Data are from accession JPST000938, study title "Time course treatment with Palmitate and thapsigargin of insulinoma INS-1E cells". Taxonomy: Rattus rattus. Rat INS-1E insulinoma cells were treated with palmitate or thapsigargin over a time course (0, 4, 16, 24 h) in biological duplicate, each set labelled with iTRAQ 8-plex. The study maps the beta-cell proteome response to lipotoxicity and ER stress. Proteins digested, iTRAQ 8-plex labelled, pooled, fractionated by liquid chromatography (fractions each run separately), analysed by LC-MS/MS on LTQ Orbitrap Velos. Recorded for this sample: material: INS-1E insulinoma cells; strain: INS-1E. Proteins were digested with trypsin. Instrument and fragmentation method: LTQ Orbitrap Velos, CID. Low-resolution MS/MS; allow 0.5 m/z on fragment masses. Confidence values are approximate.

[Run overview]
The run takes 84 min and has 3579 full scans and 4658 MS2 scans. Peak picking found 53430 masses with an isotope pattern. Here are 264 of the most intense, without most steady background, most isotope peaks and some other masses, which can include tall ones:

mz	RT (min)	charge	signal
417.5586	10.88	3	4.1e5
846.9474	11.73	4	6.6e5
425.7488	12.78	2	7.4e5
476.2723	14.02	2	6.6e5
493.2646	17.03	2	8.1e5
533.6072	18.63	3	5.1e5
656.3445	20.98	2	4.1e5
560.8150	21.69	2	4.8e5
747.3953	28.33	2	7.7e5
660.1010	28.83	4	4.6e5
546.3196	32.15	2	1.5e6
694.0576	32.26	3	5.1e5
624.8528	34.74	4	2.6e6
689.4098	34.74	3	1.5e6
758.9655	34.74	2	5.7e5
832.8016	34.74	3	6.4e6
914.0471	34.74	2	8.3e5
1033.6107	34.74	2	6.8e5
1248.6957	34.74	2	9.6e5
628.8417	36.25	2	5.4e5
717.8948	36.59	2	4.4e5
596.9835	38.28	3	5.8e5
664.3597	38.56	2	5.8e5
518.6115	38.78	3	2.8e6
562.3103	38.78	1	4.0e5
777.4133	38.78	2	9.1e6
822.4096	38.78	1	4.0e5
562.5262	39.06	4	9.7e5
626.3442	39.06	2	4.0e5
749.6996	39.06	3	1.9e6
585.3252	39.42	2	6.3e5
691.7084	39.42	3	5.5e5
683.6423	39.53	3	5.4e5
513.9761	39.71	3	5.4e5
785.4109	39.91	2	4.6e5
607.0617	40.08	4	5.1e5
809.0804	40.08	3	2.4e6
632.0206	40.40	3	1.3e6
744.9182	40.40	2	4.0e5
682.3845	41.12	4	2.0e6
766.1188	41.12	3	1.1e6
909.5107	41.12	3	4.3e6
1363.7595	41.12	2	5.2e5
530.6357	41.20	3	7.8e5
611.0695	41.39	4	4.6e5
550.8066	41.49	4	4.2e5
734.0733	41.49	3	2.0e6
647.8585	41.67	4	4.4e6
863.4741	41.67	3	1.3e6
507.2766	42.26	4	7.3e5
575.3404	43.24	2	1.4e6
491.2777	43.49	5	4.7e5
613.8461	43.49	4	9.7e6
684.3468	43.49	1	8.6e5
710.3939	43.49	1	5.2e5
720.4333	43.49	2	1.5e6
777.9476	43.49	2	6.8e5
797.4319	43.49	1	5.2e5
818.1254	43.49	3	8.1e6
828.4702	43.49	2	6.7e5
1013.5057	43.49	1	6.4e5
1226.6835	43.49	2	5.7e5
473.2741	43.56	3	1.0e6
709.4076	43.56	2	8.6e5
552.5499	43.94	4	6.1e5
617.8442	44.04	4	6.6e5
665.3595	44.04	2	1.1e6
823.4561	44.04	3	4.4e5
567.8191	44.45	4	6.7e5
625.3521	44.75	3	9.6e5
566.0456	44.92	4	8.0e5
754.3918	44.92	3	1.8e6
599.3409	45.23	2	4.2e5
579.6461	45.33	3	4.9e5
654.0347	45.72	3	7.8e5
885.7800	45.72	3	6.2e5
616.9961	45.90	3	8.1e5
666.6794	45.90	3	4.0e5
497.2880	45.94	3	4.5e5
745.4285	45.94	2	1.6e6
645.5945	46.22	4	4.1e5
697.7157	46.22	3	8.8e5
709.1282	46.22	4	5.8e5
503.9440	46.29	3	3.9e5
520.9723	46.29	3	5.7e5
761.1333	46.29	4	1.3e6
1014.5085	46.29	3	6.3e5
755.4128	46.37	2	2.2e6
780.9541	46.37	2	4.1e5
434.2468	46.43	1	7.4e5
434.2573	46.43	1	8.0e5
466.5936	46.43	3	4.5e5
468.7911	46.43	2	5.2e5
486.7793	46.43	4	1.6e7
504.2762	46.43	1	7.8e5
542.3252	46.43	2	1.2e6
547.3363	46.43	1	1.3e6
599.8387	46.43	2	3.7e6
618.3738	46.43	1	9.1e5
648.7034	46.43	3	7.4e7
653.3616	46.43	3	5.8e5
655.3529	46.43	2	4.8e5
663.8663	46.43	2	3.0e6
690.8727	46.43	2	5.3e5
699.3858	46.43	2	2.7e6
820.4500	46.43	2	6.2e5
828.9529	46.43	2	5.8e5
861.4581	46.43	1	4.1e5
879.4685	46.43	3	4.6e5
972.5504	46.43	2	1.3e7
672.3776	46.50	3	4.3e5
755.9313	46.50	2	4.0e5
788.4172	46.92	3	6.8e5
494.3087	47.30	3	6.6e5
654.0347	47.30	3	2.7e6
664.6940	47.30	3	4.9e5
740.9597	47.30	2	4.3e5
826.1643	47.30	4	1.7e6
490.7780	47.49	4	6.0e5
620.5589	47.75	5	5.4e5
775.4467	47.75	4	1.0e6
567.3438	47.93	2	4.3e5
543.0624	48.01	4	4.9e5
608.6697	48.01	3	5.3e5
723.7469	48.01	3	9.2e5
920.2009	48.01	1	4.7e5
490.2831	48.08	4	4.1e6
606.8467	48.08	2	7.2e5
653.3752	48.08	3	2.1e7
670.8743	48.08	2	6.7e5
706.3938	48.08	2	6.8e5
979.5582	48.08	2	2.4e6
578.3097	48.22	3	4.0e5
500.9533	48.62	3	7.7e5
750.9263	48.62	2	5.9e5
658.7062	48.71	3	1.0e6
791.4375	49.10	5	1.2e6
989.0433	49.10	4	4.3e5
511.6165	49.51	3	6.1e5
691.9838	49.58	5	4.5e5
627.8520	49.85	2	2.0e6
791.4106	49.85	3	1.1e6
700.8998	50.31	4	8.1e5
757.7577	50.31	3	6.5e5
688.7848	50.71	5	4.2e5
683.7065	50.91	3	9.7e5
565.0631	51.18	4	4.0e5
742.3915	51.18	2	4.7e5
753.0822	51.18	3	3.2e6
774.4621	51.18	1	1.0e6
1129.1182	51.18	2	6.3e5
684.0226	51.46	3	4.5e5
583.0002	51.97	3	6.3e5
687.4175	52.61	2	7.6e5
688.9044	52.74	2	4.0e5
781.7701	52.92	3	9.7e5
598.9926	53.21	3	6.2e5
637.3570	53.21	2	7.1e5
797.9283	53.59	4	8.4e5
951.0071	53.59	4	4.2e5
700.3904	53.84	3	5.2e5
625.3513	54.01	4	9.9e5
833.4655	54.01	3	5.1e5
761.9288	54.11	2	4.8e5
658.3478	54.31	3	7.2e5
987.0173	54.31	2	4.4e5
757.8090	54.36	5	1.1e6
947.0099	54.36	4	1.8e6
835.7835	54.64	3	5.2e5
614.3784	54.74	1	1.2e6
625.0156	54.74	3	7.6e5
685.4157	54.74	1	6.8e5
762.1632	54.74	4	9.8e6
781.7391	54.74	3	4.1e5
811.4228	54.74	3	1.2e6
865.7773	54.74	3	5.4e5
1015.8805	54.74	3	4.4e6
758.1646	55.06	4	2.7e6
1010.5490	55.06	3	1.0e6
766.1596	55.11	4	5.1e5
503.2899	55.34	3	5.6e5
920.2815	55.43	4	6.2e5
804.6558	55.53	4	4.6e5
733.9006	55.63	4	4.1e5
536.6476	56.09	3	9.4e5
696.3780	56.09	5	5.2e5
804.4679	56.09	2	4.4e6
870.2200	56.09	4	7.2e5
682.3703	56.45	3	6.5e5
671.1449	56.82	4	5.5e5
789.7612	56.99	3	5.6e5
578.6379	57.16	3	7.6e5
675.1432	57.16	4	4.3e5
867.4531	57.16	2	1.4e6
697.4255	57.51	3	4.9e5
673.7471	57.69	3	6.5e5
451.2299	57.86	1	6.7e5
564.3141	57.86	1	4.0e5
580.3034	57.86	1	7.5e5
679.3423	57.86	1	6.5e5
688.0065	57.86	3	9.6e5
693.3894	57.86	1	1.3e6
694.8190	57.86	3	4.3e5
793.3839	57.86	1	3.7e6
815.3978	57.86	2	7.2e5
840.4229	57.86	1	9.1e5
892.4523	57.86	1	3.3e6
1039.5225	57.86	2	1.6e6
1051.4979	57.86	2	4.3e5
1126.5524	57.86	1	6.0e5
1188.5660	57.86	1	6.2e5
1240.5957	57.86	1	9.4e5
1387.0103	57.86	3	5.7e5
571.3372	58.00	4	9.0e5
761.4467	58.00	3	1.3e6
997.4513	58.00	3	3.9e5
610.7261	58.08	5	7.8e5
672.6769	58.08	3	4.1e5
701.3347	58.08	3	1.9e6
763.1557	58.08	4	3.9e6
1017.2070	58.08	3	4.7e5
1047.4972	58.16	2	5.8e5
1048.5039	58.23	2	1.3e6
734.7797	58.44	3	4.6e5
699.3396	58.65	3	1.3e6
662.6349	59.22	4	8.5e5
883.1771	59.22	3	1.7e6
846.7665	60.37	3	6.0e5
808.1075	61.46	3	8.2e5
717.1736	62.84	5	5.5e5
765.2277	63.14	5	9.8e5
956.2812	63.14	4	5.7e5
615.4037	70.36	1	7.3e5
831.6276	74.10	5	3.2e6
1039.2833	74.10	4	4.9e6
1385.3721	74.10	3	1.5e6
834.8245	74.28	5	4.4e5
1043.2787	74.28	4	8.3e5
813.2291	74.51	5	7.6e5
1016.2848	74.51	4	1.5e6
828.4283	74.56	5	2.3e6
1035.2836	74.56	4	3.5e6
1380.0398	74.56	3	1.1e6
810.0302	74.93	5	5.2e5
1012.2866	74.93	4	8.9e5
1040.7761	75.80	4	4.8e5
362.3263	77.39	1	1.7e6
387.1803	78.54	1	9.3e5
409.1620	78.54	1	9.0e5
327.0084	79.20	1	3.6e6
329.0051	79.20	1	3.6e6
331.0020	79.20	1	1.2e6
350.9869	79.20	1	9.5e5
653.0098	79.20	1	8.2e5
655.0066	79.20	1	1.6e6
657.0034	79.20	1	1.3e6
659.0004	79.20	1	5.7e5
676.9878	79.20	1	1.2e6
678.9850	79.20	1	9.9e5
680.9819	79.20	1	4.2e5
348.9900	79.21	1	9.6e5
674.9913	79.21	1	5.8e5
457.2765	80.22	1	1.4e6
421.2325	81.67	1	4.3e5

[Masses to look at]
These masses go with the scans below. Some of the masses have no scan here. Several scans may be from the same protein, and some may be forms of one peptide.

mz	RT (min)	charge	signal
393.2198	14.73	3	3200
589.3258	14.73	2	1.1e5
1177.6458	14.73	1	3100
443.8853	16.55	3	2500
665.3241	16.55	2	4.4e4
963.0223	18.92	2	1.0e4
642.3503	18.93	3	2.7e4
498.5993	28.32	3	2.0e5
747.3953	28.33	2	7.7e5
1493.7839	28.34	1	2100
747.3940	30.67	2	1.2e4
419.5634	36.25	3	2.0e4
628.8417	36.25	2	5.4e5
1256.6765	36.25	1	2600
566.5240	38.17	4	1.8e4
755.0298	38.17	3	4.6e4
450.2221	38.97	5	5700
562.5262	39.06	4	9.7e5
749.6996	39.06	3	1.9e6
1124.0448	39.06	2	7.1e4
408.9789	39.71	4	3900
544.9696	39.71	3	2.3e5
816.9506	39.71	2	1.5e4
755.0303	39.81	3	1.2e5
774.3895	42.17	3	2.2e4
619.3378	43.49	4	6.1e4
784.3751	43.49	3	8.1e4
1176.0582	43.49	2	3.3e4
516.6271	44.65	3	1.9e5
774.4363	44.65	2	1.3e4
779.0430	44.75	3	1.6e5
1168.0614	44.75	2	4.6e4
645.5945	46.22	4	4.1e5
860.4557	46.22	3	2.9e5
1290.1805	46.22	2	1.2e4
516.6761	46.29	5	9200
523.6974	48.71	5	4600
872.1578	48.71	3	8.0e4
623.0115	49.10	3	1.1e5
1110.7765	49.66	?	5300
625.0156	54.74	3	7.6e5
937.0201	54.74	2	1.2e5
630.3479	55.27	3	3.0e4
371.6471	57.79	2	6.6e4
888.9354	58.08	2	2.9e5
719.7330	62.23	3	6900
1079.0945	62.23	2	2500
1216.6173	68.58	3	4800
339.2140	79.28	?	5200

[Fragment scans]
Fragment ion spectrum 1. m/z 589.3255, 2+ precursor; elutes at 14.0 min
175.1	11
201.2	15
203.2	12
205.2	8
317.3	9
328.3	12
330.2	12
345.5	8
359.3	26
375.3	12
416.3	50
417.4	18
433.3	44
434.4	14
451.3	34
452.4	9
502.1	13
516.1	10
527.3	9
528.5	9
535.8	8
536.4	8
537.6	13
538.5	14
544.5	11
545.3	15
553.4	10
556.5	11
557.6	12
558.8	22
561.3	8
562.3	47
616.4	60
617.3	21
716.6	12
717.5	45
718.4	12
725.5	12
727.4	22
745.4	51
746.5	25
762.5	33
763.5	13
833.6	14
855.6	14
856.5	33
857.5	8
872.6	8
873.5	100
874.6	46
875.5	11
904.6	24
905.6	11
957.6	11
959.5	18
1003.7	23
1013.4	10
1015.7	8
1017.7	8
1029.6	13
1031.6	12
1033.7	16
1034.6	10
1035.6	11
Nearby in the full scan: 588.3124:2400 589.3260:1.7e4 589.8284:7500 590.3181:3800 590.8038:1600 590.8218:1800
Interpreted peaks: 175.1 (y(1) +R), 345.5 (y(3) +AV), 416.3 (y(4) +A), 616.4 (y(6) +AE), 745.4 (y(7) +E), 433.3 (b(1) +[+304.2054]-Q), 562.3 (b(2) +E), 762.5 (b(4) +AE), 904.6 (b(6) +AA), 1003.7 (b(7) +V), 328.3 (y(3)-NH3), 527.3 (y(5)-H2O), 727.4 (y(7)-H2O), 545.3 (y(5) or b(2)-NH3), 417.4 (y(4) isotope), 434.4 (b(1) isotope), 617.3 (y(6) isotope), 746.5 (y(7) isotope), 763.5 (b(4) isotope), 905.6 (b(6) isotope)
Candidate: [+304.2054]-QEAEAAVR
ID confidence: secure, 98%
Protein: DnaJ homolog subfamily C member 11 (Dnajc11, A6IUF7, Rattus norvegicus)

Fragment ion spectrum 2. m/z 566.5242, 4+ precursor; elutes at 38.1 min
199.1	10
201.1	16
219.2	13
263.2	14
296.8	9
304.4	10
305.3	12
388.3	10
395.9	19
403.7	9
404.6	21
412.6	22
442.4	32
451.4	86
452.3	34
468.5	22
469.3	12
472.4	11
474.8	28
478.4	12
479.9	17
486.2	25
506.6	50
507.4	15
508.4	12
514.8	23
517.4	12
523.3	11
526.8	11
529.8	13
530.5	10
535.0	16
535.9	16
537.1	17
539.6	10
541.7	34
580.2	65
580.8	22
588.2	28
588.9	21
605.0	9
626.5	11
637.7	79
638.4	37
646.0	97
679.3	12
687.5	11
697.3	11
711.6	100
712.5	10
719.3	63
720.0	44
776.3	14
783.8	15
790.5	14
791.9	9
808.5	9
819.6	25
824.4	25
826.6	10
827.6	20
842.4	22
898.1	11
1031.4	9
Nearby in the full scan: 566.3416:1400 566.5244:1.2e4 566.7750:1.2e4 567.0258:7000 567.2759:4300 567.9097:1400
Interpreted peaks: 304.4 (y(2)++ +K[+304.2054]R), 442.4 (y(4)++ +EM[+15.9949]), 580.2 (y(6)++ +FE), 637.7 (y(7)++ +D), 711.6 (y(8)++ +F), 474.8 (y(8)+++), 776.3 (y(9)++ +E), 819.6 (y(10)++ +S), 842.4 (b(5)), 824.4 (b(5)-H2O), 626.5 (b(8)++ or b(3))
Candidate: [+304.2054]-M[+31.9898]TGSEFDFEEM[+15.9949]K[+304.2054]R
ID confidence: probable, 85%
Protein: Rab GDP dissociation inhibitor beta (Gdi2, P50399, Rattus norvegicus)

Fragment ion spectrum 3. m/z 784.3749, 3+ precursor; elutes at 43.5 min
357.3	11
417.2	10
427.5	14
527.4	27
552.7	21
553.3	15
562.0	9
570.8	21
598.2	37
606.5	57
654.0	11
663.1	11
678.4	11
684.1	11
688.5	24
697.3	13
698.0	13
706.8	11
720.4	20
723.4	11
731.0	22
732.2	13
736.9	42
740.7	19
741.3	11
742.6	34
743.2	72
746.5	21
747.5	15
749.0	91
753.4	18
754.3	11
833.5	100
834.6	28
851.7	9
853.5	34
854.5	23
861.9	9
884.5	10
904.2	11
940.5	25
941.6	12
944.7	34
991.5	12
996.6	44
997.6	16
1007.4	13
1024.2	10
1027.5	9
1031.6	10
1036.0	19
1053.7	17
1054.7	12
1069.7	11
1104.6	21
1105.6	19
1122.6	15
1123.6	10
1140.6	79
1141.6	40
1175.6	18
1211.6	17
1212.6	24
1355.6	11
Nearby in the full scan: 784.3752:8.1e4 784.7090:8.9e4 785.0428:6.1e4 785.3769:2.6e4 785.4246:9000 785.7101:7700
Interpreted peaks: 853.5 (y(6)), 940.5 (y(7) +S), 1027.5 (y(8) +S), 1211.6 (y(10) +PS), 606.5 (y(10)++), 1355.6 (y(12) +GS), 678.4 (y(12)++), 944.7 (y(16)++), 720.4 (b(4)), 833.5 (b(5) +I), 996.6 (b(6) +Y), 1053.7 (b(7) +G), 1140.6 (b(8) +S), 663.1 (b(10)++ +PS), 1122.6 (b(8)-H2O), 654.0 (b(10)-H2O++), 834.6 (b(5) isotope), 854.5 (y(6) isotope), 941.6 (y(7) isotope), 997.6 (b(6) isotope), 1054.7 (b(7) isotope), 1141.6 (b(8) isotope)
Candidate: [+304.2054]-ASEQIYGSPSSSP[+15.9949]YEC[+57.0215]LR
ID confidence: probable, 85%
Protein: Dynactin subunit 1 (Dctn1, P28023, Rattus norvegicus)

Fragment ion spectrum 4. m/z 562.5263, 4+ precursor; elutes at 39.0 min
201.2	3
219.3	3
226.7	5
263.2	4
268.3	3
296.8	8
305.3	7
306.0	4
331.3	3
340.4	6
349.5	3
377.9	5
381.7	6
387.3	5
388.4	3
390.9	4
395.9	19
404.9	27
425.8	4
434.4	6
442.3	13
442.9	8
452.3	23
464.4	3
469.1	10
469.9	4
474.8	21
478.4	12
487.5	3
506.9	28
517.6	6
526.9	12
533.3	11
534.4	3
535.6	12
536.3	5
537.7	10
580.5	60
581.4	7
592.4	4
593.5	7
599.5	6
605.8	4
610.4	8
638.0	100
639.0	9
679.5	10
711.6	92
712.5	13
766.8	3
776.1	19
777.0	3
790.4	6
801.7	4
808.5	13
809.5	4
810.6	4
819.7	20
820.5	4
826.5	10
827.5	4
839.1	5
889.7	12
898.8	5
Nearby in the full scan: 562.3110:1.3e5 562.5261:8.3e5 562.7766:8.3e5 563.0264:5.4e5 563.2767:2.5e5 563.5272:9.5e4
Against scan 2, this peptide measures about 15.99 Da lighter. Recurring here: that scan's y(4)++, y(6)++, y(7)++, y(8)++, y(8)+++, y(9)++ and y(10)++. Shifted by that mass: scan 2's b(5) to 826.5.
Interpreted peaks: 442.3 (y(4)++), 506.9 (y(5)++ +E), 580.5 (y(6)++ +F), 638.0 (y(7)++ +D), 711.6 (y(8)++ +F), 474.8 (y(8)+++), 776.1 (y(9)++ +E), 819.7 (y(10)++ +S), 452.3 (b(1) +[+304.2054]-M[+15.9949]), 610.4 (b(3) +TG), 826.5 (b(5) +SE), 592.4 (b(3)-H2O), 679.5 (b(4)-H2O), 808.5 (b(5)-H2O), 478.4 (b(6)-H2O++), 809.5 (b(5)-H2O isotope), 827.5 (b(5) isotope)
Candidate: [+304.2054]-M[+15.9949]TGSEFDFEEM[+15.9949]K[+304.2054]R
ID confidence: secure, 99%
Protein: Rab GDP dissociation inhibitor beta (Gdi2, P50399, Rattus norvegicus)

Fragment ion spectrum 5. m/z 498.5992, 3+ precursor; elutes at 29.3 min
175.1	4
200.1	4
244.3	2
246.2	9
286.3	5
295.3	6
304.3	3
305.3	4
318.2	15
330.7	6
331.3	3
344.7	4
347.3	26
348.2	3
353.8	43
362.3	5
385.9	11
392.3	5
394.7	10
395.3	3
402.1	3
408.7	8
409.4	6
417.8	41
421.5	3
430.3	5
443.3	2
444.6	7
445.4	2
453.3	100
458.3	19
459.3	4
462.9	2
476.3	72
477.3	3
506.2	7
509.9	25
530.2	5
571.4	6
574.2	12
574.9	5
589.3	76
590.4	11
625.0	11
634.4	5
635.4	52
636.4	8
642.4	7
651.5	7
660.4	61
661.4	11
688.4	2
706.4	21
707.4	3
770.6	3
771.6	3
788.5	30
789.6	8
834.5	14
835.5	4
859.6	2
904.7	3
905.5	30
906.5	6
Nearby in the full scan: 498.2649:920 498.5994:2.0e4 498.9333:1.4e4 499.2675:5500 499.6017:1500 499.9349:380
Interpreted peaks: 175.1 (y(1) +R), 246.2 (y(2) +A), 347.3 (y(3) +T), 476.3 (y(4) +E), 589.3 (y(5) +I), 295.3 (y(5)++), 788.5 (y(7) +QA), 394.7 (y(7)++), 859.6 (y(8) +A), 430.3 (y(8)++), 392.3 (b(1) +[+304.2054]-S), 506.2 (b(2) +N), 635.4 (b(3) +E), 706.4 (b(4) +A), 353.8 (b(4)++), 834.5 (b(5) +Q), 417.8 (b(5)++), 905.5 (b(6) +A), 453.3 (b(6)++), 509.9 (b(7)++ +I), 574.2 (b(8)++ +E), 625.0 (b(9)++ +T), 458.3 (y(4)-H2O), 571.4 (y(5)-H2O), 642.4 (y(6)-H2O), 385.9 (y(7)-H2O++), 688.4 (b(4)-H2O), 660.4 (y(6) or b(10)++), 477.3 (y(4) isotope), 590.4 (y(5) isotope), 636.4 (b(3) isotope), 707.4 (b(4) isotope), 789.6 (y(7) isotope), 835.5 (b(5) isotope), 906.5 (b(6) isotope)
Candidate: [+304.2054]-SNEAQAIETAR
ID confidence: secure, 99%
Protein: Ubiquitin-conjugating enzyme E2 N (Ube2n, Q9EQX9, Rattus norvegicus)

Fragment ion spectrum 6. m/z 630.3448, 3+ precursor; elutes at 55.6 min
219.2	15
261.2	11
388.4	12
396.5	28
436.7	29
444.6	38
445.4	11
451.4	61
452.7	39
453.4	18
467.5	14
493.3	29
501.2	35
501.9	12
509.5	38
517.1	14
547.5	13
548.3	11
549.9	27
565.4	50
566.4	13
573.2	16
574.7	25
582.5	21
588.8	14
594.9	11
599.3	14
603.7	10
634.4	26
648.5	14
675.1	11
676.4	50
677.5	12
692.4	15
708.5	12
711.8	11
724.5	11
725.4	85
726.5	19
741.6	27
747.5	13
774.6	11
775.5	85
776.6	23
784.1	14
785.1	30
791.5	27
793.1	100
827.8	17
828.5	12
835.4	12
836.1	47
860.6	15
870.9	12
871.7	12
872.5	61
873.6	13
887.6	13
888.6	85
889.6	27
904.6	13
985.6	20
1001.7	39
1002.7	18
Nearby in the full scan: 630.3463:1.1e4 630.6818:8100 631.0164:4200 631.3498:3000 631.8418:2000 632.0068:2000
Interpreted peaks: 451.4 (y(1) +K[+304.2054]), 565.4 (y(2) +N), 725.4 (y(3) +C[+57.0215]), 676.4 (b(3) +[+304.2054]-ELE), 775.5 (b(4) +V), 1001.7 (b(6) +LL), 648.5 (a(3)), 747.5 (a(4)), 444.6 (b(5)++ or y(4)++), 501.2 (y(5)++ or b(6)++), 547.5 (b(2) or y(2)-H2O), 888.6 (b(5) or y(4)), 566.4 (y(2) isotope), 677.5 (b(3) isotope), 726.5 (y(3) isotope), 776.6 (b(4) isotope), 1002.7 (b(6) isotope)
Candidate: [+304.2054]-ELEVLLM[+31.9898]C[+57.0215]NK[+304.2054]
ID confidence: favoured, 75%
Protein: Large ribosomal subunit protein eL32 (Rpl32, P62912, Rattus norvegicus), if the peptide is right

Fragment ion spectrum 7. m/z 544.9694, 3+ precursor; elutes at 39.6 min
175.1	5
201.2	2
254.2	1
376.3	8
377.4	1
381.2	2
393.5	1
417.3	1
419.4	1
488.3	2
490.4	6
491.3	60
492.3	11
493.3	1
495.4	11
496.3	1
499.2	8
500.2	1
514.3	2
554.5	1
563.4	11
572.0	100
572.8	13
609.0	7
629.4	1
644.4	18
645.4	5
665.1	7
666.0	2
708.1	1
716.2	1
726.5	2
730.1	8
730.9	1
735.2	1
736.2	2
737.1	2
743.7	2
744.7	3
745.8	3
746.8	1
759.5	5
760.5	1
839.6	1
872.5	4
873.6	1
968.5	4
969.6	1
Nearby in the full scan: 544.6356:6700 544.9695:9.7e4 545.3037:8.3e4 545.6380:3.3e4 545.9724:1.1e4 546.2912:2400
Interpreted peaks: 175.1 (y(1) +R), 644.4 (y(5)), 759.5 (y(6) +D), 872.5 (y(7) +L), 572.0 (y(9)++ +NR), 376.3 (b(1) +[+304.2054]-A), 491.3 (b(2) +D), 495.4 (b(6)++), 609.0 (b(8)++ +IN), 730.1 (b(10)++ +LE), 377.4 (b(1) isotope), 492.3 (b(2) isotope), 645.4 (y(5) isotope), 760.5 (y(6) isotope), 873.6 (y(7) isotope)
Candidate: [+304.2054]-ADNRLDINLER
ID confidence: secure, 99%
Protein: Coiled-coil domain-containing protein 90B, mitochondrial (Ccdc90b, Q4V897, Rattus norvegicus)

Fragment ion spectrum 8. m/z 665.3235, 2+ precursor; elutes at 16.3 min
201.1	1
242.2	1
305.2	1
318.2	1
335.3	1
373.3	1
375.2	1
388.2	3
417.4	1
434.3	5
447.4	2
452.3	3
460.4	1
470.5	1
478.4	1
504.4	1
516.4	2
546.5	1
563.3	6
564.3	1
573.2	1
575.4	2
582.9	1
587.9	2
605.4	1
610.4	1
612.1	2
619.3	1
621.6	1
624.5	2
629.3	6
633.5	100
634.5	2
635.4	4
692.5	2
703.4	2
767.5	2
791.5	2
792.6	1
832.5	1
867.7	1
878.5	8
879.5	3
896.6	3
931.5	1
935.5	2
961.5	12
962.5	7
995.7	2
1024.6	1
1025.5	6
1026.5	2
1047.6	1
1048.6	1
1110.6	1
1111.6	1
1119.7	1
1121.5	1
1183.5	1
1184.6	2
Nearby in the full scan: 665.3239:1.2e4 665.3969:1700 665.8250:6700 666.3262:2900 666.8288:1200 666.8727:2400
Interpreted peaks: 434.3 (y(3) +VC[+57.0215]R), 563.3 (y(4) +E), 692.5 (y(5) +E), 452.3 (b(1) +[+304.2054]-M[+15.9949]), 896.6 (b(5)), 995.7 (b(6) +V), 564.3 (y(4) isotope)
Candidate: [+304.2054]-M[+15.9949]SVEEVC[+57.0215]R
ID confidence: probable, 90%
Protein: Sodium/potassium-transporting ATPase subunit alpha-3 (Atp1a3, P06687, Rattus norvegicus)

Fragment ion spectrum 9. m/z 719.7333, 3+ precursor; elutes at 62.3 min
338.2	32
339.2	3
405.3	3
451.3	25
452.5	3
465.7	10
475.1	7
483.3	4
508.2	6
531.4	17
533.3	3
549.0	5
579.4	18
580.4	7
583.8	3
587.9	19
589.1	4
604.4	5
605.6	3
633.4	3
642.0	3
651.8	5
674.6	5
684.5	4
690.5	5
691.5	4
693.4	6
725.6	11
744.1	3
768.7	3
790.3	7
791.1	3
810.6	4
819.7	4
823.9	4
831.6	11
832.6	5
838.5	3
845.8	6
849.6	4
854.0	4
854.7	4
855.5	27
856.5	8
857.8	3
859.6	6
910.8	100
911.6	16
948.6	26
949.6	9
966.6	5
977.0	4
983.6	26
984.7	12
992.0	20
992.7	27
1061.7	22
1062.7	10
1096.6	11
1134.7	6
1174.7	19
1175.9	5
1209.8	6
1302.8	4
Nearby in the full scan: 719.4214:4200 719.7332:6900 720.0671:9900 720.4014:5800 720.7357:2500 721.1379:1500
Interpreted peaks: 338.2 (y(2) +YR), 451.3 (y(3) +L), 579.4 (y(4) +Q), 855.5 (y(6) +FE), 983.6 (y(7) +Q), 1096.6 (y(8) +I), 549.0 (y(8)++), 1209.8 (y(9) +L), 604.4 (b(3) +[+304.2054]-GLE), 849.6 (b(6) +SGT), 948.6 (b(7) +V), 1061.7 (b(8) +L), 531.4 (b(8)++), 1174.7 (b(9) +I), 587.9 (b(9)++), 1302.8 (b(10) +Q), 725.6 (b(11)++ +F), 854.0 (b(13)++ +EQ), 910.8 (b(14)++ +L), 992.0 (b(15)++ +Y), 838.5 (y(6)-NH3), 831.6 (b(6)-H2O), 452.5 (y(3) isotope), 580.4 (y(4) isotope), 832.6 (b(6)-H2O isotope), 856.5 (y(6) isotope), 949.6 (b(7) isotope), 984.7 (y(7) isotope), 1062.7 (b(8) isotope)
Candidate: [+304.2054]-GLESGTVLIQFEQLYR
ID confidence: secure, 99%
Protein: protein-tyrosine-phosphatase (Ptpn3, A0ABK0L0K4, Rattus norvegicus)

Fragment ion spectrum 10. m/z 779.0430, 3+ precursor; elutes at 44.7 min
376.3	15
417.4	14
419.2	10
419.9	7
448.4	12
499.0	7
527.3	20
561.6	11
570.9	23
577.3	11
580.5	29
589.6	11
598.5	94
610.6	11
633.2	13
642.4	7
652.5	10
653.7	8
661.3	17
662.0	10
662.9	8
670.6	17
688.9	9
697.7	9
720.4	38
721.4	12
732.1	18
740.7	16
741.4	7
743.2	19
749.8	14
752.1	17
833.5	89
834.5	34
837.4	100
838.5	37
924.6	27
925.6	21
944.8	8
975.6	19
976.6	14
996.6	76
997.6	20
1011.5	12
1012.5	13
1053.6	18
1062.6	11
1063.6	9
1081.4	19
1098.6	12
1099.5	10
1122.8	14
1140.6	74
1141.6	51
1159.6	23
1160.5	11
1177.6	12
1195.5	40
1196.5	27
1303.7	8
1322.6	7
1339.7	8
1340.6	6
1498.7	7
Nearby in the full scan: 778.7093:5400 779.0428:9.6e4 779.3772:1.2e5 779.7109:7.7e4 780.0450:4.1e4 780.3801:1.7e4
Against scan 3, the neutral mass is about 16.00 Da lighter. The peaks in common include that scan's b(4), b(5), b(6), b(7) and b(8). Moved by the same mass, divided by the ion's charge: scan 3's y(6) to 837.4, y(7) to 924.6, y(8) to 1011.5, y(10) to 1195.5, y(10)++ to 598.5.
Interpreted peaks: 448.4 (y(3) +C[+57.0215]LR), 577.3 (y(4) +E), 837.4 (y(6) +PY), 924.6 (y(7) +S), 1011.5 (y(8) +S), 1098.6 (y(9) +S), 1195.5 (y(10) +P), 598.5 (y(10)++), 1339.7 (y(12) +GS), 670.6 (y(12)++), 752.1 (y(13)++ +Y), 376.3 (b(1) +[+304.2054]-A), 720.4 (b(4) +SEQ), 833.5 (b(5) +I), 996.6 (b(6) +Y), 499.0 (b(6)++), 1053.6 (b(7) +G), 1140.6 (b(8) +S), 1498.7 (b(12)), 749.8 (b(12)++), 944.8 (b(15)++ +PYE), 1177.6 (y(10)-H2O), 1322.6 (y(12)-NH3), 661.3 (y(12)-H2O++), 721.4 (b(4) isotope), 834.5 (b(5) isotope), 838.5 (y(6) isotope), 997.6 (b(6) isotope), 1099.5 (y(9) isotope), 1141.6 (b(8) isotope), 1196.5 (y(10) isotope), 1340.6 (y(12) isotope)
Candidate: [+304.2054]-ASEQIYGSPSSSPYEC[+57.0215]LR
ID confidence: secure, 99%
Protein: Dynactin subunit 1 (Dctn1, P28023, Rattus norvegicus)

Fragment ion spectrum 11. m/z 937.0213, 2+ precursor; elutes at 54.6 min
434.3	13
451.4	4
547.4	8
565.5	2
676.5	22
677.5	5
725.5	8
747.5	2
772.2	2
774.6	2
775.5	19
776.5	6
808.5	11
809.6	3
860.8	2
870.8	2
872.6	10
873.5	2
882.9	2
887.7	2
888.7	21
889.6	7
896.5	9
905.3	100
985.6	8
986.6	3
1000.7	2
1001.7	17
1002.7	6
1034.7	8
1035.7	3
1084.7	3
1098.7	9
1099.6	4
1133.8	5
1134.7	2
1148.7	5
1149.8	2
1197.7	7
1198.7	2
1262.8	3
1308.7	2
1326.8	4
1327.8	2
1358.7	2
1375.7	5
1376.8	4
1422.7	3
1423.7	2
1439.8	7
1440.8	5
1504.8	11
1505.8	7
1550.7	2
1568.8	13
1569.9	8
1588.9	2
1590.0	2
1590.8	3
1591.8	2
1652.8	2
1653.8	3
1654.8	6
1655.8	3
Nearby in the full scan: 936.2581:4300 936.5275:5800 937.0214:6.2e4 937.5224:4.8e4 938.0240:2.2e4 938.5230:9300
Interpreted peaks: 451.4 (y(1) +K[+304.2054]), 565.5 (y(2) +N), 725.5 (y(3) +C[+57.0215]), 872.6 (y(4) +M[+15.9949]), 985.6 (y(5) +L), 1098.7 (y(6) +L), 1197.7 (y(7) +V), 1326.8 (y(8) +E), 434.3 (b(1) +[+304.2054]-E), 676.5 (b(3) +LE), 775.5 (b(4) +V), 888.7 (b(5) +L), 1001.7 (b(6) +L), 1148.7 (b(7) +M[+15.9949]), 1422.7 (b(9) +C[+57.0215]N), 747.5 (a(4)), 677.5 (b(3) isotope), 776.5 (b(4) isotope), 873.5 (y(4) isotope), 889.6 (b(5) isotope), 986.6 (y(5) isotope), 1002.7 (b(6) isotope), 1099.6 (y(6) isotope), 1149.8 (b(7) isotope), 1198.7 (y(7) isotope), 1327.8 (y(8) isotope), 1423.7 (b(9) isotope)
Candidate: [+304.2054]-ELEVLLM[+15.9949]C[+57.0215]NK[+304.2054]
ID confidence: secure, 99%
Protein: Large ribosomal subunit protein eL32 (Rpl32, P62912, Rattus norvegicus)

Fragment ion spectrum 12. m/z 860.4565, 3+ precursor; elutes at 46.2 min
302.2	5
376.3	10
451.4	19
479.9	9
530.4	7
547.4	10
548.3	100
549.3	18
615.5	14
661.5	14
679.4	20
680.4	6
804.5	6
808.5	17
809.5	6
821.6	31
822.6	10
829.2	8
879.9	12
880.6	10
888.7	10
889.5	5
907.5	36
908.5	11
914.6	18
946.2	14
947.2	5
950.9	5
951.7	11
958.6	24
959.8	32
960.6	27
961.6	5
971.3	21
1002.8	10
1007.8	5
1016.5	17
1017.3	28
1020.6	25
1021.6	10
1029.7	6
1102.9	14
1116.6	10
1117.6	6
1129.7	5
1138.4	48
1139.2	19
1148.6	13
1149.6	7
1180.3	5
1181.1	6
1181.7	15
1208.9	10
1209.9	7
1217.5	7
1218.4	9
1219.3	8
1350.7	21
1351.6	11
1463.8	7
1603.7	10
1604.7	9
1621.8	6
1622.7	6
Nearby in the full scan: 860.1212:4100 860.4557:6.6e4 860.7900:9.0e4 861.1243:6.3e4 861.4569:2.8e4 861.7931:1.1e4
Interpreted peaks: 451.4 (y(1) +K[+304.2054]), 548.3 (y(2) +P), 661.5 (y(3) +I), 821.6 (y(4) +C[+57.0215]), 958.6 (y(5) +H), 479.9 (y(5)++), 1029.7 (y(6) +A), 1116.6 (y(7) +S), 615.5 (y(8)++ +L), 1102.9 (y(17)++), 376.3 (b(1) +[+304.2054]-A), 679.4 (b(4) +TSD), 808.5 (b(5) +E), 907.5 (b(6) +V), 1020.6 (b(7) +L), 1148.6 (b(8) +Q), 1350.7 (b(10) +SD), 1463.8 (b(11) +L), 1621.8 (b(13) +SA), 879.9 (b(14)++ +H), 959.8 (b(15)++ +C[+57.0215]), 1016.5 (b(16)++ +I), 530.4 (y(2)-H2O), 804.5 (y(4)-NH3), 547.4 (b(3)-NH3), 549.3 (y(2) isotope), 680.4 (b(4) isotope), 809.5 (b(5) isotope), 822.6 (y(4) isotope), 908.5 (b(6) isotope), 1021.6 (b(7) isotope), 1117.6 (y(7) isotope), 1149.6 (b(8) isotope), 1351.6 (b(10) isotope), 1622.7 (b(13) isotope)
Candidate: [+304.2054]-ATSDEVLQSDLSAHC[+57.0215]IPK[+304.2054]
ID confidence: secure, 99%
Protein: Protein phosphatase 1E (Ppm1e, Q80Z30, Rattus norvegicus)

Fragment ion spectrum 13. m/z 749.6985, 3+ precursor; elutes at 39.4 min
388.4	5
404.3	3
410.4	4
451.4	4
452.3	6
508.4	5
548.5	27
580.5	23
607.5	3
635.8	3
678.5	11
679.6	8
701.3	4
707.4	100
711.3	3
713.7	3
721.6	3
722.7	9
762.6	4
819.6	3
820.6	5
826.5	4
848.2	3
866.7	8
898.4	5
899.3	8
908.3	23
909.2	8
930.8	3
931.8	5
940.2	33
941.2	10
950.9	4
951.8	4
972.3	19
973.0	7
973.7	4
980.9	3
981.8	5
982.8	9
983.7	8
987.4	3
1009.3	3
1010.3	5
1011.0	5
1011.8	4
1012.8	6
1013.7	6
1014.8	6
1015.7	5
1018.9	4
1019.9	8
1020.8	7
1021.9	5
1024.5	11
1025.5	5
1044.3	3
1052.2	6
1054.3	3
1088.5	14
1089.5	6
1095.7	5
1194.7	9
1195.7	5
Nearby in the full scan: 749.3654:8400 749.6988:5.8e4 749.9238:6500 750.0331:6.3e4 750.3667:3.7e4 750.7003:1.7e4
The same neutral mass as scan 4, in a different charge state and at about the same time. Shared peaks include that scan's b(1), b(5), y(6)++ and y(10)++.
Interpreted peaks: 607.5 (y(2) +K[+304.2054]R), 580.5 (y(6)++), 819.6 (y(10)++), 452.3 (b(1) +[+304.2054]-M[+15.9949]), 826.5 (b(5)), 1088.5 (b(7) +FD), 1089.5 (b(7) isotope)
Candidate: [+304.2054]-M[+15.9949]TGSEFDFEEM[+15.9949]K[+304.2054]R
ID confidence: probable, 90%
Protein: Rab GDP dissociation inhibitor beta (Gdi2, P50399, Rattus norvegicus)

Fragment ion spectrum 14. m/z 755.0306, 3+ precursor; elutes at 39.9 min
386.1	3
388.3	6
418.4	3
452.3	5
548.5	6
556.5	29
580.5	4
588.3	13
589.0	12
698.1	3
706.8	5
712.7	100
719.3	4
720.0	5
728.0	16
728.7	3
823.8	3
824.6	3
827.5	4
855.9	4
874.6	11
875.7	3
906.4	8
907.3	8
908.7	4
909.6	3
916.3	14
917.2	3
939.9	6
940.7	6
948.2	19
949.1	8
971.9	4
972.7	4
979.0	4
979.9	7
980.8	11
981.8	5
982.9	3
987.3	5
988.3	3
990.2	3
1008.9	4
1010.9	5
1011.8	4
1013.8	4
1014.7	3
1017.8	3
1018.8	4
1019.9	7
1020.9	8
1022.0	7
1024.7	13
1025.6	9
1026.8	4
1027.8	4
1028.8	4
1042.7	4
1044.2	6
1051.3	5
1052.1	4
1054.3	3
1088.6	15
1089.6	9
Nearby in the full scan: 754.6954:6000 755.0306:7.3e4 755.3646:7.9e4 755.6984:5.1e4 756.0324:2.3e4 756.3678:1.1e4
Interpreted peaks: 588.3 (y(6)++), 827.5 (y(10)++), 855.9 (y(11)++ +G), 906.4 (y(12)++ +T), 452.3 (b(1) +[+304.2054]-M[+15.9949]), 1088.6 (b(7)), 1089.6 (b(7) isotope)
Candidate: [+304.2054]-M[+15.9949]TGSEFDFEEM[+31.9898]K[+304.2054]R
ID confidence: uncertain, 40%
Protein: Rab GDP dissociation inhibitor beta (Gdi2, P50399, Rattus norvegicus), if the peptide is right

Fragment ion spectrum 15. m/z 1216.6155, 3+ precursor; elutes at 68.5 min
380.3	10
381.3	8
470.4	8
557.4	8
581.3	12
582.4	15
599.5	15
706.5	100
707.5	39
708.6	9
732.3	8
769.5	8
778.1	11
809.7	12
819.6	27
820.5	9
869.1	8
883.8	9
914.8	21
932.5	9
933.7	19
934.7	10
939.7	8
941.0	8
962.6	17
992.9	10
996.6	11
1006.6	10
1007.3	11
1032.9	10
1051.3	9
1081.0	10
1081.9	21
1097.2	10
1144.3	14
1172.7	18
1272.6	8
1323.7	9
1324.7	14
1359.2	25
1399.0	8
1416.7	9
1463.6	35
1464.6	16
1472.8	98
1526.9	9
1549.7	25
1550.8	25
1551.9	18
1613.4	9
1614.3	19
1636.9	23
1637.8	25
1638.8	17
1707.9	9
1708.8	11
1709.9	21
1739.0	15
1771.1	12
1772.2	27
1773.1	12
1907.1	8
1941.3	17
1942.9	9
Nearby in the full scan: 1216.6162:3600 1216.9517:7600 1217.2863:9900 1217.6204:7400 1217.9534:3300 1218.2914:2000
Interpreted peaks: 706.5 (y(6)), 819.6 (y(7) +I), 933.7 (y(8) +N), 1323.7 (y(11) +NEF), 1549.7 (y(13) +PE), 1636.9 (y(14) +S), 1707.9 (y(15) +A), 939.7 (y(17)++ +GI), 599.5 (b(5)), 1771.1 (b(16)), 914.8 (b(17)++ +G), 1006.6 (b(19)++ +IA), 582.4 (b(5)-NH3), 1526.9 (b(14)-H2O), 1463.6 (b(27)-NH3++), 707.5 (y(6) isotope), 820.5 (y(7) isotope), 934.7 (y(8) isotope), 1550.8 (y(13) isotope), 1637.8 (y(14) isotope), 1708.8 (y(15) isotope)
Candidate: NHFSIPISVFEGDTLLGIASPENEFNIPLASYR
ID confidence: probable, 90%
Protein: Vacuolar protein sorting 13 homolog A (Vps13a, A0A8I6A4A2, Rattus norvegicus)

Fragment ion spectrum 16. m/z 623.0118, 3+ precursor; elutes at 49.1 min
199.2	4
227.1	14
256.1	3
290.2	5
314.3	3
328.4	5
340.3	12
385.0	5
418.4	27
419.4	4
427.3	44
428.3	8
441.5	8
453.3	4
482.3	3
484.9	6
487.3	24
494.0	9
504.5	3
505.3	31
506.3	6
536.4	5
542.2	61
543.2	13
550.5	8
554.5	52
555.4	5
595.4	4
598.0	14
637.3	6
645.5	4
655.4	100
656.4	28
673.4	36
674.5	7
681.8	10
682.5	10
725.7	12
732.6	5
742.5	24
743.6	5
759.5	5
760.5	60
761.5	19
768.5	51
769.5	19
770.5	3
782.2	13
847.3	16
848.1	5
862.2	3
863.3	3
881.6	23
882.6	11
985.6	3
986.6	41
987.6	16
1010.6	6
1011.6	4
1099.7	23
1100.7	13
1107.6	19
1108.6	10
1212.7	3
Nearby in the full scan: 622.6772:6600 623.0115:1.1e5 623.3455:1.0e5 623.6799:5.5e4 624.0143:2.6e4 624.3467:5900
Interpreted peaks: 290.2 (y(2) +DR), 427.3 (y(3) +H), 542.2 (y(4) +D), 655.4 (y(5) +L), 768.5 (y(6) +I), 385.0 (y(6)++), 881.6 (y(7) +L), 441.5 (y(7)++), 1010.6 (y(8) +E), 1107.6 (y(9) +P), 554.5 (y(9)++), 681.8 (y(12)++ +PAS), 725.7 (y(13)++ +S), 418.4 (b(1) +[+304.2054]-L), 505.3 (b(2) +S), 673.4 (b(4) +PA), 760.5 (b(5) +S), 986.6 (b(7) +PE), 494.0 (b(7)++), 1099.7 (b(8) +L), 550.5 (b(8)++), 1212.7 (b(9) +I), 847.3 (b(13)++), 637.3 (y(5)-H2O), 487.3 (b(2)-H2O), 742.5 (b(5)-H2O), 484.9 (b(7)-H2O++), 645.5 (a(4)), 598.0 (y(10)++ or b(9)-H2O++), 419.4 (b(1) isotope), 428.3 (y(3) isotope), 506.3 (b(2) isotope), 543.2 (y(4) isotope), 656.4 (y(5) isotope), 674.5 (b(4) isotope), 743.6 (b(5)-H2O isotope), 761.5 (b(5) isotope), 769.5 (y(6) isotope), 882.6 (y(7) isotope), 987.6 (b(7) isotope), 1011.6 (y(8) isotope), 1100.7 (b(8) isotope), 1108.6 (y(9) isotope)
Candidate: [+304.2054]-LSPASPELILDHDR
ID confidence: secure, 99%
Protein: Coiled-coil domain-containing protein 91 (Ccdc91, Q6AY97, Rattus norvegicus)

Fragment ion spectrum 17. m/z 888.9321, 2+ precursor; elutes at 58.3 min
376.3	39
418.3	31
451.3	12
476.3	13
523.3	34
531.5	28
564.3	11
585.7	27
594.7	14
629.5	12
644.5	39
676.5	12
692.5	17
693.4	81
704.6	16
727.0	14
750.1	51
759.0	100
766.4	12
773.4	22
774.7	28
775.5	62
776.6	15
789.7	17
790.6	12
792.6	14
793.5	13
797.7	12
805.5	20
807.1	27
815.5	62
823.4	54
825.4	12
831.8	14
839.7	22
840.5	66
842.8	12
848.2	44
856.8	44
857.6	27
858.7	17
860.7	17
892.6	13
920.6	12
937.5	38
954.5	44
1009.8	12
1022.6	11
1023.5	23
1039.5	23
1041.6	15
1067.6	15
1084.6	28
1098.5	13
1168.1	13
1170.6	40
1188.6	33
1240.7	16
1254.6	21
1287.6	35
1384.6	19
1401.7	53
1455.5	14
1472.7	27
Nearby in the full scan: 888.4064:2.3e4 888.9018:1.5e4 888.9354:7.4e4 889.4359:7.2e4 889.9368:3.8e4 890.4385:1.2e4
Interpreted peaks: none made
Candidate: unassigned

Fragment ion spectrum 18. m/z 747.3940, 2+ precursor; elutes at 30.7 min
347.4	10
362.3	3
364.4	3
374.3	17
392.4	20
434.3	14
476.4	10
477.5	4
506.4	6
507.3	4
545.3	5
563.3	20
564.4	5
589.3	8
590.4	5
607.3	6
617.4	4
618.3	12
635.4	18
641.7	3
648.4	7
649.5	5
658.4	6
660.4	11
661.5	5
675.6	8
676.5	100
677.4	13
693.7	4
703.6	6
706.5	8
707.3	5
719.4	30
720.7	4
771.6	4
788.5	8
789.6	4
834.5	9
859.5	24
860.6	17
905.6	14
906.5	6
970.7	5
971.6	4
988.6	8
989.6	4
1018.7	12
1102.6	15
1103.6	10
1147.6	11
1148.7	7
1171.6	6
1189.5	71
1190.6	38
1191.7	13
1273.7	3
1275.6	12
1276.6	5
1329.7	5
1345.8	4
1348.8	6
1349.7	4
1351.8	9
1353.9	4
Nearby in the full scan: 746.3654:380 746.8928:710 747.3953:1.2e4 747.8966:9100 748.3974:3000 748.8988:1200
Same neutral mass as scan 5, at another charge. Recurring here: that scan's b(4), b(5), b(6), y(3), y(4), y(5), y(7) and y(8).
Interpreted peaks: 347.4 (y(3) +TAR), 476.4 (y(4) +E), 589.3 (y(5) +I), 660.4 (y(6) +A), 788.5 (y(7) +Q), 859.5 (y(8) +A), 988.6 (y(9) +E), 1102.6 (y(10) +N), 392.4 (b(1) +[+304.2054]-S), 506.4 (b(2) +N), 635.4 (b(3) +E), 706.5 (b(4) +A), 834.5 (b(5) +Q), 905.6 (b(6) +A), 1018.7 (b(7) +I), 1147.6 (b(8) +E), 970.7 (y(9)-H2O), 617.4 (b(3)-H2O), 618.3 (b(3)-NH3), 364.4 (a(1)), 477.5 (y(4) isotope), 661.5 (y(6) isotope), 789.6 (y(7) isotope), 906.5 (b(6) isotope), 989.6 (y(9) isotope), 1103.6 (y(10) isotope), 1148.7 (b(8) isotope)
Candidate: [+304.2054]-SNEAQAIETAR
ID confidence: secure, 99%
Protein: Ubiquitin-conjugating enzyme E2 N (Ube2n, Q9EQX9, Rattus norvegicus)

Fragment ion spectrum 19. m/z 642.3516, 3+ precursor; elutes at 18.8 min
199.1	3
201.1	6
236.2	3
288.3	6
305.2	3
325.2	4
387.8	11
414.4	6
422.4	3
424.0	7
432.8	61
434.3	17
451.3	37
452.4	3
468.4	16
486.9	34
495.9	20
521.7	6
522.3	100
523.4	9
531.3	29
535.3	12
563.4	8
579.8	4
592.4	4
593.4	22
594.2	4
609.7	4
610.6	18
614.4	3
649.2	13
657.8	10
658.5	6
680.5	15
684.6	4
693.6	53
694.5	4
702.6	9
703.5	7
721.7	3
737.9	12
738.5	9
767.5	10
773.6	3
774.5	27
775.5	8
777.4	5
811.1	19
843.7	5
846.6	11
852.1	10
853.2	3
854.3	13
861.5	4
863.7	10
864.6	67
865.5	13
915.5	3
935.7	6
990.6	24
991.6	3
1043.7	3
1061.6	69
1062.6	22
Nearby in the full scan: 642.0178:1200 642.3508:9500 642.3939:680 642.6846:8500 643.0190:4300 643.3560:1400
Interpreted peaks: 451.3 (y(1) +K[+304.2054]), 522.3 (y(2) +A), 593.4 (y(3) +A), 680.5 (y(4) +S), 767.5 (y(5) +S), 864.6 (y(6) +P), 432.8 (y(6)++), 468.4 (y(7)++ +A), 434.3 (b(1) +[+304.2054]-E), 535.3 (b(2) +T), 774.5 (b(5) +PAA), 387.8 (b(5)++), 861.5 (b(6) +S), 990.6 (b(7) +E), 495.9 (b(7)++), 1061.6 (b(8) +A), 531.3 (b(8)++), 579.8 (b(9)++ +P), 702.6 (b(12)++ +SSA), 846.6 (y(6)-H2O), 486.9 (b(7)-H2O++), 657.8 (b(11)-H2O++), 693.6 (b(12)-H2O++), 452.4 (y(1) isotope), 523.4 (y(2) isotope), 594.2 (y(3) isotope), 775.5 (b(5) isotope), 865.5 (y(6) isotope), 991.6 (b(7) isotope), 1062.6 (b(8) isotope)
Candidate: [+304.2054]-ETPAASEAPSSAAK[+304.2054]
ID confidence: secure, 99%
Protein: Brain acid soluble protein 1 (Basp1, Q05175, Rattus norvegicus)

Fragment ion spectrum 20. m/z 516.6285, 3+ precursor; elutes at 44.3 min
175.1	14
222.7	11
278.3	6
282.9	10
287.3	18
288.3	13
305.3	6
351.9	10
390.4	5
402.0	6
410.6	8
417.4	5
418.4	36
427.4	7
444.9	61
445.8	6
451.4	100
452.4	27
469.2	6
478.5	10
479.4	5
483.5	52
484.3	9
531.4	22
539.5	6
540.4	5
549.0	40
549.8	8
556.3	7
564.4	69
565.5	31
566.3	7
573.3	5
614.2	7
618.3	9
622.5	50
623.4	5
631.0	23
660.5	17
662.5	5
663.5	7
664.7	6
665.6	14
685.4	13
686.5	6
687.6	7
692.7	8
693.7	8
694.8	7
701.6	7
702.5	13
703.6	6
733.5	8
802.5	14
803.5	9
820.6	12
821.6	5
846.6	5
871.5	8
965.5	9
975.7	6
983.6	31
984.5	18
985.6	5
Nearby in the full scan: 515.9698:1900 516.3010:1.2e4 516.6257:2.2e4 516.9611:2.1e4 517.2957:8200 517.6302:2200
Interpreted peaks: 175.1 (y(1) +R), 288.3 (y(2) +L), 222.7 (y(3)++ +R), 573.3 (y(4) +E), 287.3 (y(4)++), 702.5 (y(5) +E), 351.9 (y(5)++), 444.9 (y(7)++ +GE), 418.4 (b(1) +[+304.2054]-L), 531.4 (b(2) +L), 660.5 (b(3) +E), 846.6 (b(5) +GE), 975.7 (b(6) +E), 631.0 (b(8)++ +ER), 687.6 (b(9)++ +L), 427.4 (y(3)-NH3), 556.3 (y(4)-NH3), 685.4 (y(5)-NH3), 390.4 (a(1)), 686.5 (y(5)-NH3 isotope), 703.6 (y(5) isotope)
Candidate: [+304.2054]-LLEGEEERLR
ID confidence: secure, 99%
Protein: Prelamin-A/C (Lmna, P48679, Rattus norvegicus)

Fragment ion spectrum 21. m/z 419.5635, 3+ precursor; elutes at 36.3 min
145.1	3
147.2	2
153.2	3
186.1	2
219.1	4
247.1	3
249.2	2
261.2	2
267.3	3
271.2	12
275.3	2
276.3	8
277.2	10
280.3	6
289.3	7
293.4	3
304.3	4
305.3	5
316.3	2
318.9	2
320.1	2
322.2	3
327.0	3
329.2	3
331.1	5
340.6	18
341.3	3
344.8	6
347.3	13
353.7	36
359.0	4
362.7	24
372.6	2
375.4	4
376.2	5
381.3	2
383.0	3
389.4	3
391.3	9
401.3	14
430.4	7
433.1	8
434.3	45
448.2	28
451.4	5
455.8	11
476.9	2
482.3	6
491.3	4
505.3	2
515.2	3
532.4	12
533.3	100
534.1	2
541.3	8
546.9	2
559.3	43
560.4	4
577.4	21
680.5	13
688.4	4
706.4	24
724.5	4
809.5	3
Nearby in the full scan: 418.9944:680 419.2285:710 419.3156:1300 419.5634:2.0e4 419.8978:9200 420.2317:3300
Interpreted peaks: 276.3 (y(2) +TR), 347.3 (y(3) +A), 448.2 (y(4) +T), 577.4 (y(5) +E), 289.3 (y(5)++), 724.5 (y(6) +F), 362.7 (y(6)++), 434.3 (b(1) +[+304.2054]-E), 533.3 (b(2) +V), 680.5 (b(3) +F), 809.5 (b(4) +E), 455.8 (b(5)++ +T), 706.4 (y(6)-H2O), 353.7 (y(6)-H2O++)
Candidate: [+304.2054]-EVFETATR
ID confidence: secure, 99%
Protein: Rho-related GTP-binding protein RhoB (Rhob, P62747, Rattus norvegicus)

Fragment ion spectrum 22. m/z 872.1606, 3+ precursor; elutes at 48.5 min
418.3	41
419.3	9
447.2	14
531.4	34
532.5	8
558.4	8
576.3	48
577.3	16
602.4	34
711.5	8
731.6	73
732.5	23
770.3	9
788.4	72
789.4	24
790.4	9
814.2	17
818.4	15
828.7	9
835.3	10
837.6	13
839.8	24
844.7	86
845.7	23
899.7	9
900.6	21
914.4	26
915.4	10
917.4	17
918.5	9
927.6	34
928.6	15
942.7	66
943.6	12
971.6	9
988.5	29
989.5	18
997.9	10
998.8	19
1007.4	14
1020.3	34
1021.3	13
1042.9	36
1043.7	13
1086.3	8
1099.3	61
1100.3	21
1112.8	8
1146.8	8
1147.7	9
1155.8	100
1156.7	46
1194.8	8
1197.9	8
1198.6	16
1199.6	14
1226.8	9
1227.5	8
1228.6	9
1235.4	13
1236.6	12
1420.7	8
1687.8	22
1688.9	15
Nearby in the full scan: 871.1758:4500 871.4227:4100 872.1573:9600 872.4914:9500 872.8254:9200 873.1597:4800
Interpreted peaks: 447.2 (y(4)), 576.3 (y(5) +E), 788.4 (y(7) +PD), 917.4 (y(8) +E), 988.5 (y(9) +A), 1420.7 (y(10) +K[+304.2054]), 1687.8 (y(13) +PGI), 844.7 (y(13)++), 942.7 (y(15)++ +PV), 1007.4 (y(16)++ +E), 1042.9 (y(17)++ +A), 1099.3 (y(18)++ +L), 418.3 (b(1) +[+304.2054]-L), 531.4 (b(2) +L), 602.4 (b(3) +A), 731.6 (b(4) +E), 828.7 (b(5) +P), 927.6 (b(6) +V), 1194.8 (b(9) +PGI), 814.2 (b(10)++ +K[+304.2054]), 914.4 (b(12)++ +AE), 1020.3 (b(14)++ +PD), 558.4 (y(5)-H2O), 770.3 (y(7)-H2O), 419.3 (b(1) isotope), 532.5 (b(2) isotope), 577.3 (y(5) isotope), 732.5 (b(4) isotope), 789.4 (y(7) isotope), 918.5 (y(8) isotope), 928.6 (b(6) isotope), 989.5 (y(9) isotope), 1688.9 (y(13) isotope)
Candidate: [+304.2054]-LLAEPVPGIK[+304.2054]AEPDESNAR
ID confidence: secure, 99%
Protein: Ubiquitin-conjugating enzyme E2 N (Ube2n, Q9EQX9, Rattus norvegicus)

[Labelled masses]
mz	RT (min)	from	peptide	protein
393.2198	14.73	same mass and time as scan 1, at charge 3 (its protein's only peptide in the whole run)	[+304.2054]-QEAEAAVR	Dnajc11 (rests on one peptide)
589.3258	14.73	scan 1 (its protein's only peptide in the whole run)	[+304.2054]-QEAEAAVR	Dnajc11 (rests on one peptide)
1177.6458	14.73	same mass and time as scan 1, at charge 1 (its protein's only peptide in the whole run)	[+304.2054]-QEAEAAVR	Dnajc11 (rests on one peptide)
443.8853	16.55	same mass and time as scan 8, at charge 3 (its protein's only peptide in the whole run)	[+304.2054]-M[+15.9949]SVEEVC[+57.0215]R	Atp1a3 (rests on one peptide)
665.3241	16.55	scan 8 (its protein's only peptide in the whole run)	[+304.2054]-M[+15.9949]SVEEVC[+57.0215]R	Atp1a3 (rests on one peptide)
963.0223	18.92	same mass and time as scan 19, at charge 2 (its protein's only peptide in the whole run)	[+304.2054]-ETPAASEAPSSAAK[+304.2054]	Basp1 (rests on one peptide)
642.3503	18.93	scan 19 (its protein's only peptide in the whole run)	[+304.2054]-ETPAASEAPSSAAK[+304.2054]	Basp1 (rests on one peptide)
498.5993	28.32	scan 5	[+304.2054]-SNEAQAIETAR	Ube2n
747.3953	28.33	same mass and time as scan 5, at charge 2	[+304.2054]-SNEAQAIETAR	Ube2n
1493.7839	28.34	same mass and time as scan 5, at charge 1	[+304.2054]-SNEAQAIETAR	Ube2n
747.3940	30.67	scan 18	[+304.2054]-SNEAQAIETAR	Ube2n
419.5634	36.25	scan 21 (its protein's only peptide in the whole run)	[+304.2054]-EVFETATR	Rhob (rests on one peptide)
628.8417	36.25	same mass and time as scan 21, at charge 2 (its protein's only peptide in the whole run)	[+304.2054]-EVFETATR	Rhob (rests on one peptide)
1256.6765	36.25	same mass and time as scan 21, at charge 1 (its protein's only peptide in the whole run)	[+304.2054]-EVFETATR	Rhob (rests on one peptide)
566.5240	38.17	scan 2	[+304.2054]-M[+31.9898]TGSEFDFEEM[+15.9949]K[+304.2054]R	Gdi2
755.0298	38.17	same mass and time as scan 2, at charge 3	[+304.2054]-M[+31.9898]TGSEFDFEEM[+15.9949]K[+304.2054]R	Gdi2
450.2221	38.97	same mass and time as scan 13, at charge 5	[+304.2054]-M[+15.9949]TGSEFDFEEM[+15.9949]K[+304.2054]R	Gdi2
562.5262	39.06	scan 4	[+304.2054]-M[+15.9949]TGSEFDFEEM[+15.9949]K[+304.2054]R	Gdi2
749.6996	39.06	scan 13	[+304.2054]-M[+15.9949]TGSEFDFEEM[+15.9949]K[+304.2054]R	Gdi2
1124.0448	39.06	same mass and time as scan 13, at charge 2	[+304.2054]-M[+15.9949]TGSEFDFEEM[+15.9949]K[+304.2054]R	Gdi2
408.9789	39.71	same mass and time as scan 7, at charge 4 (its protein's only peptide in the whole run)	[+304.2054]-ADNRLDINLER	Ccdc90b (rests on one peptide)
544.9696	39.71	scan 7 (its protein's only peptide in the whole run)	[+304.2054]-ADNRLDINLER	Ccdc90b (rests on one peptide)
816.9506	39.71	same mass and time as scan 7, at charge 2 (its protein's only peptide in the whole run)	[+304.2054]-ADNRLDINLER	Ccdc90b (rests on one peptide)
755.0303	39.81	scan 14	[+304.2054]-M[+15.9949]TGSEFDFEEM[+31.9898]K[+304.2054]R (only a guess)	Gdi2, if the peptide is right
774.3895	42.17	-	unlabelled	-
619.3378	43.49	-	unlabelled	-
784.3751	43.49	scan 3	[+304.2054]-ASEQIYGSPSSSP[+15.9949]YEC[+57.0215]LR	Dctn1
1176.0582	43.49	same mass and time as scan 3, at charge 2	[+304.2054]-ASEQIYGSPSSSP[+15.9949]YEC[+57.0215]LR	Dctn1
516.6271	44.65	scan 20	[+304.2054]-LLEGEEERLR	Lmna
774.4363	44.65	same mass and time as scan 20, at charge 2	[+304.2054]-LLEGEEERLR	Lmna
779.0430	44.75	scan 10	[+304.2054]-ASEQIYGSPSSSPYEC[+57.0215]LR	Dctn1
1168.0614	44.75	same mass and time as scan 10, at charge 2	[+304.2054]-ASEQIYGSPSSSPYEC[+57.0215]LR	Dctn1
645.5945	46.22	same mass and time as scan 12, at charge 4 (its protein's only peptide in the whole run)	[+304.2054]-ATSDEVLQSDLSAHC[+57.0215]IPK[+304.2054]	Ppm1e (rests on one peptide)
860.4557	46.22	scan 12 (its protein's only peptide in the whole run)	[+304.2054]-ATSDEVLQSDLSAHC[+57.0215]IPK[+304.2054]	Ppm1e (rests on one peptide)
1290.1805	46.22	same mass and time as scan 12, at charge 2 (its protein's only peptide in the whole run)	[+304.2054]-ATSDEVLQSDLSAHC[+57.0215]IPK[+304.2054]	Ppm1e (rests on one peptide)
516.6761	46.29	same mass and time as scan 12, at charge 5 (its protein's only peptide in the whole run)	[+304.2054]-ATSDEVLQSDLSAHC[+57.0215]IPK[+304.2054]	Ppm1e (rests on one peptide)
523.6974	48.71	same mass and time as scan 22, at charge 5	[+304.2054]-LLAEPVPGIK[+304.2054]AEPDESNAR	Ube2n
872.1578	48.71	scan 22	[+304.2054]-LLAEPVPGIK[+304.2054]AEPDESNAR	Ube2n
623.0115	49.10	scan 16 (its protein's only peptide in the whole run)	[+304.2054]-LSPASPELILDHDR	Ccdc91 (rests on one peptide)
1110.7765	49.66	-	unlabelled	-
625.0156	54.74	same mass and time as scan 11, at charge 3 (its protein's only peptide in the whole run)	[+304.2054]-ELEVLLM[+15.9949]C[+57.0215]NK[+304.2054]	Rpl32 (rests on one peptide)
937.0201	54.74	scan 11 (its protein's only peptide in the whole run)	[+304.2054]-ELEVLLM[+15.9949]C[+57.0215]NK[+304.2054]	Rpl32 (rests on one peptide)
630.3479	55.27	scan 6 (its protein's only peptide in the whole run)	[+304.2054]-ELEVLLM[+31.9898]C[+57.0215]NK[+304.2054] (uncertain)	Rpl32, if the peptide is right (rests on one peptide)
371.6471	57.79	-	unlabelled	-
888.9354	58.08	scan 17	unlabelled	-
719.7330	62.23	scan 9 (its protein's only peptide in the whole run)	[+304.2054]-GLESGTVLIQFEQLYR	Ptpn3 (rests on one peptide)
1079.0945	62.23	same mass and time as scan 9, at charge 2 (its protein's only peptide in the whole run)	[+304.2054]-GLESGTVLIQFEQLYR	Ptpn3 (rests on one peptide)
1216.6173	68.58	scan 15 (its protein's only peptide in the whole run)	NHFSIPISVFEGDTLLGIASPENEFNIPLASYR	Vps13a (rests on one peptide)
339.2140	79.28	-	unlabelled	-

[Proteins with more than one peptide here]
- Scans 5, 18 and 22: 2 peptides of Ubiquitin-conjugating enzyme E2 N (Ube2n, Q9EQX9, Rattus norvegicus). These scans cover residues 15-33 and 131-141 of its 152 residues.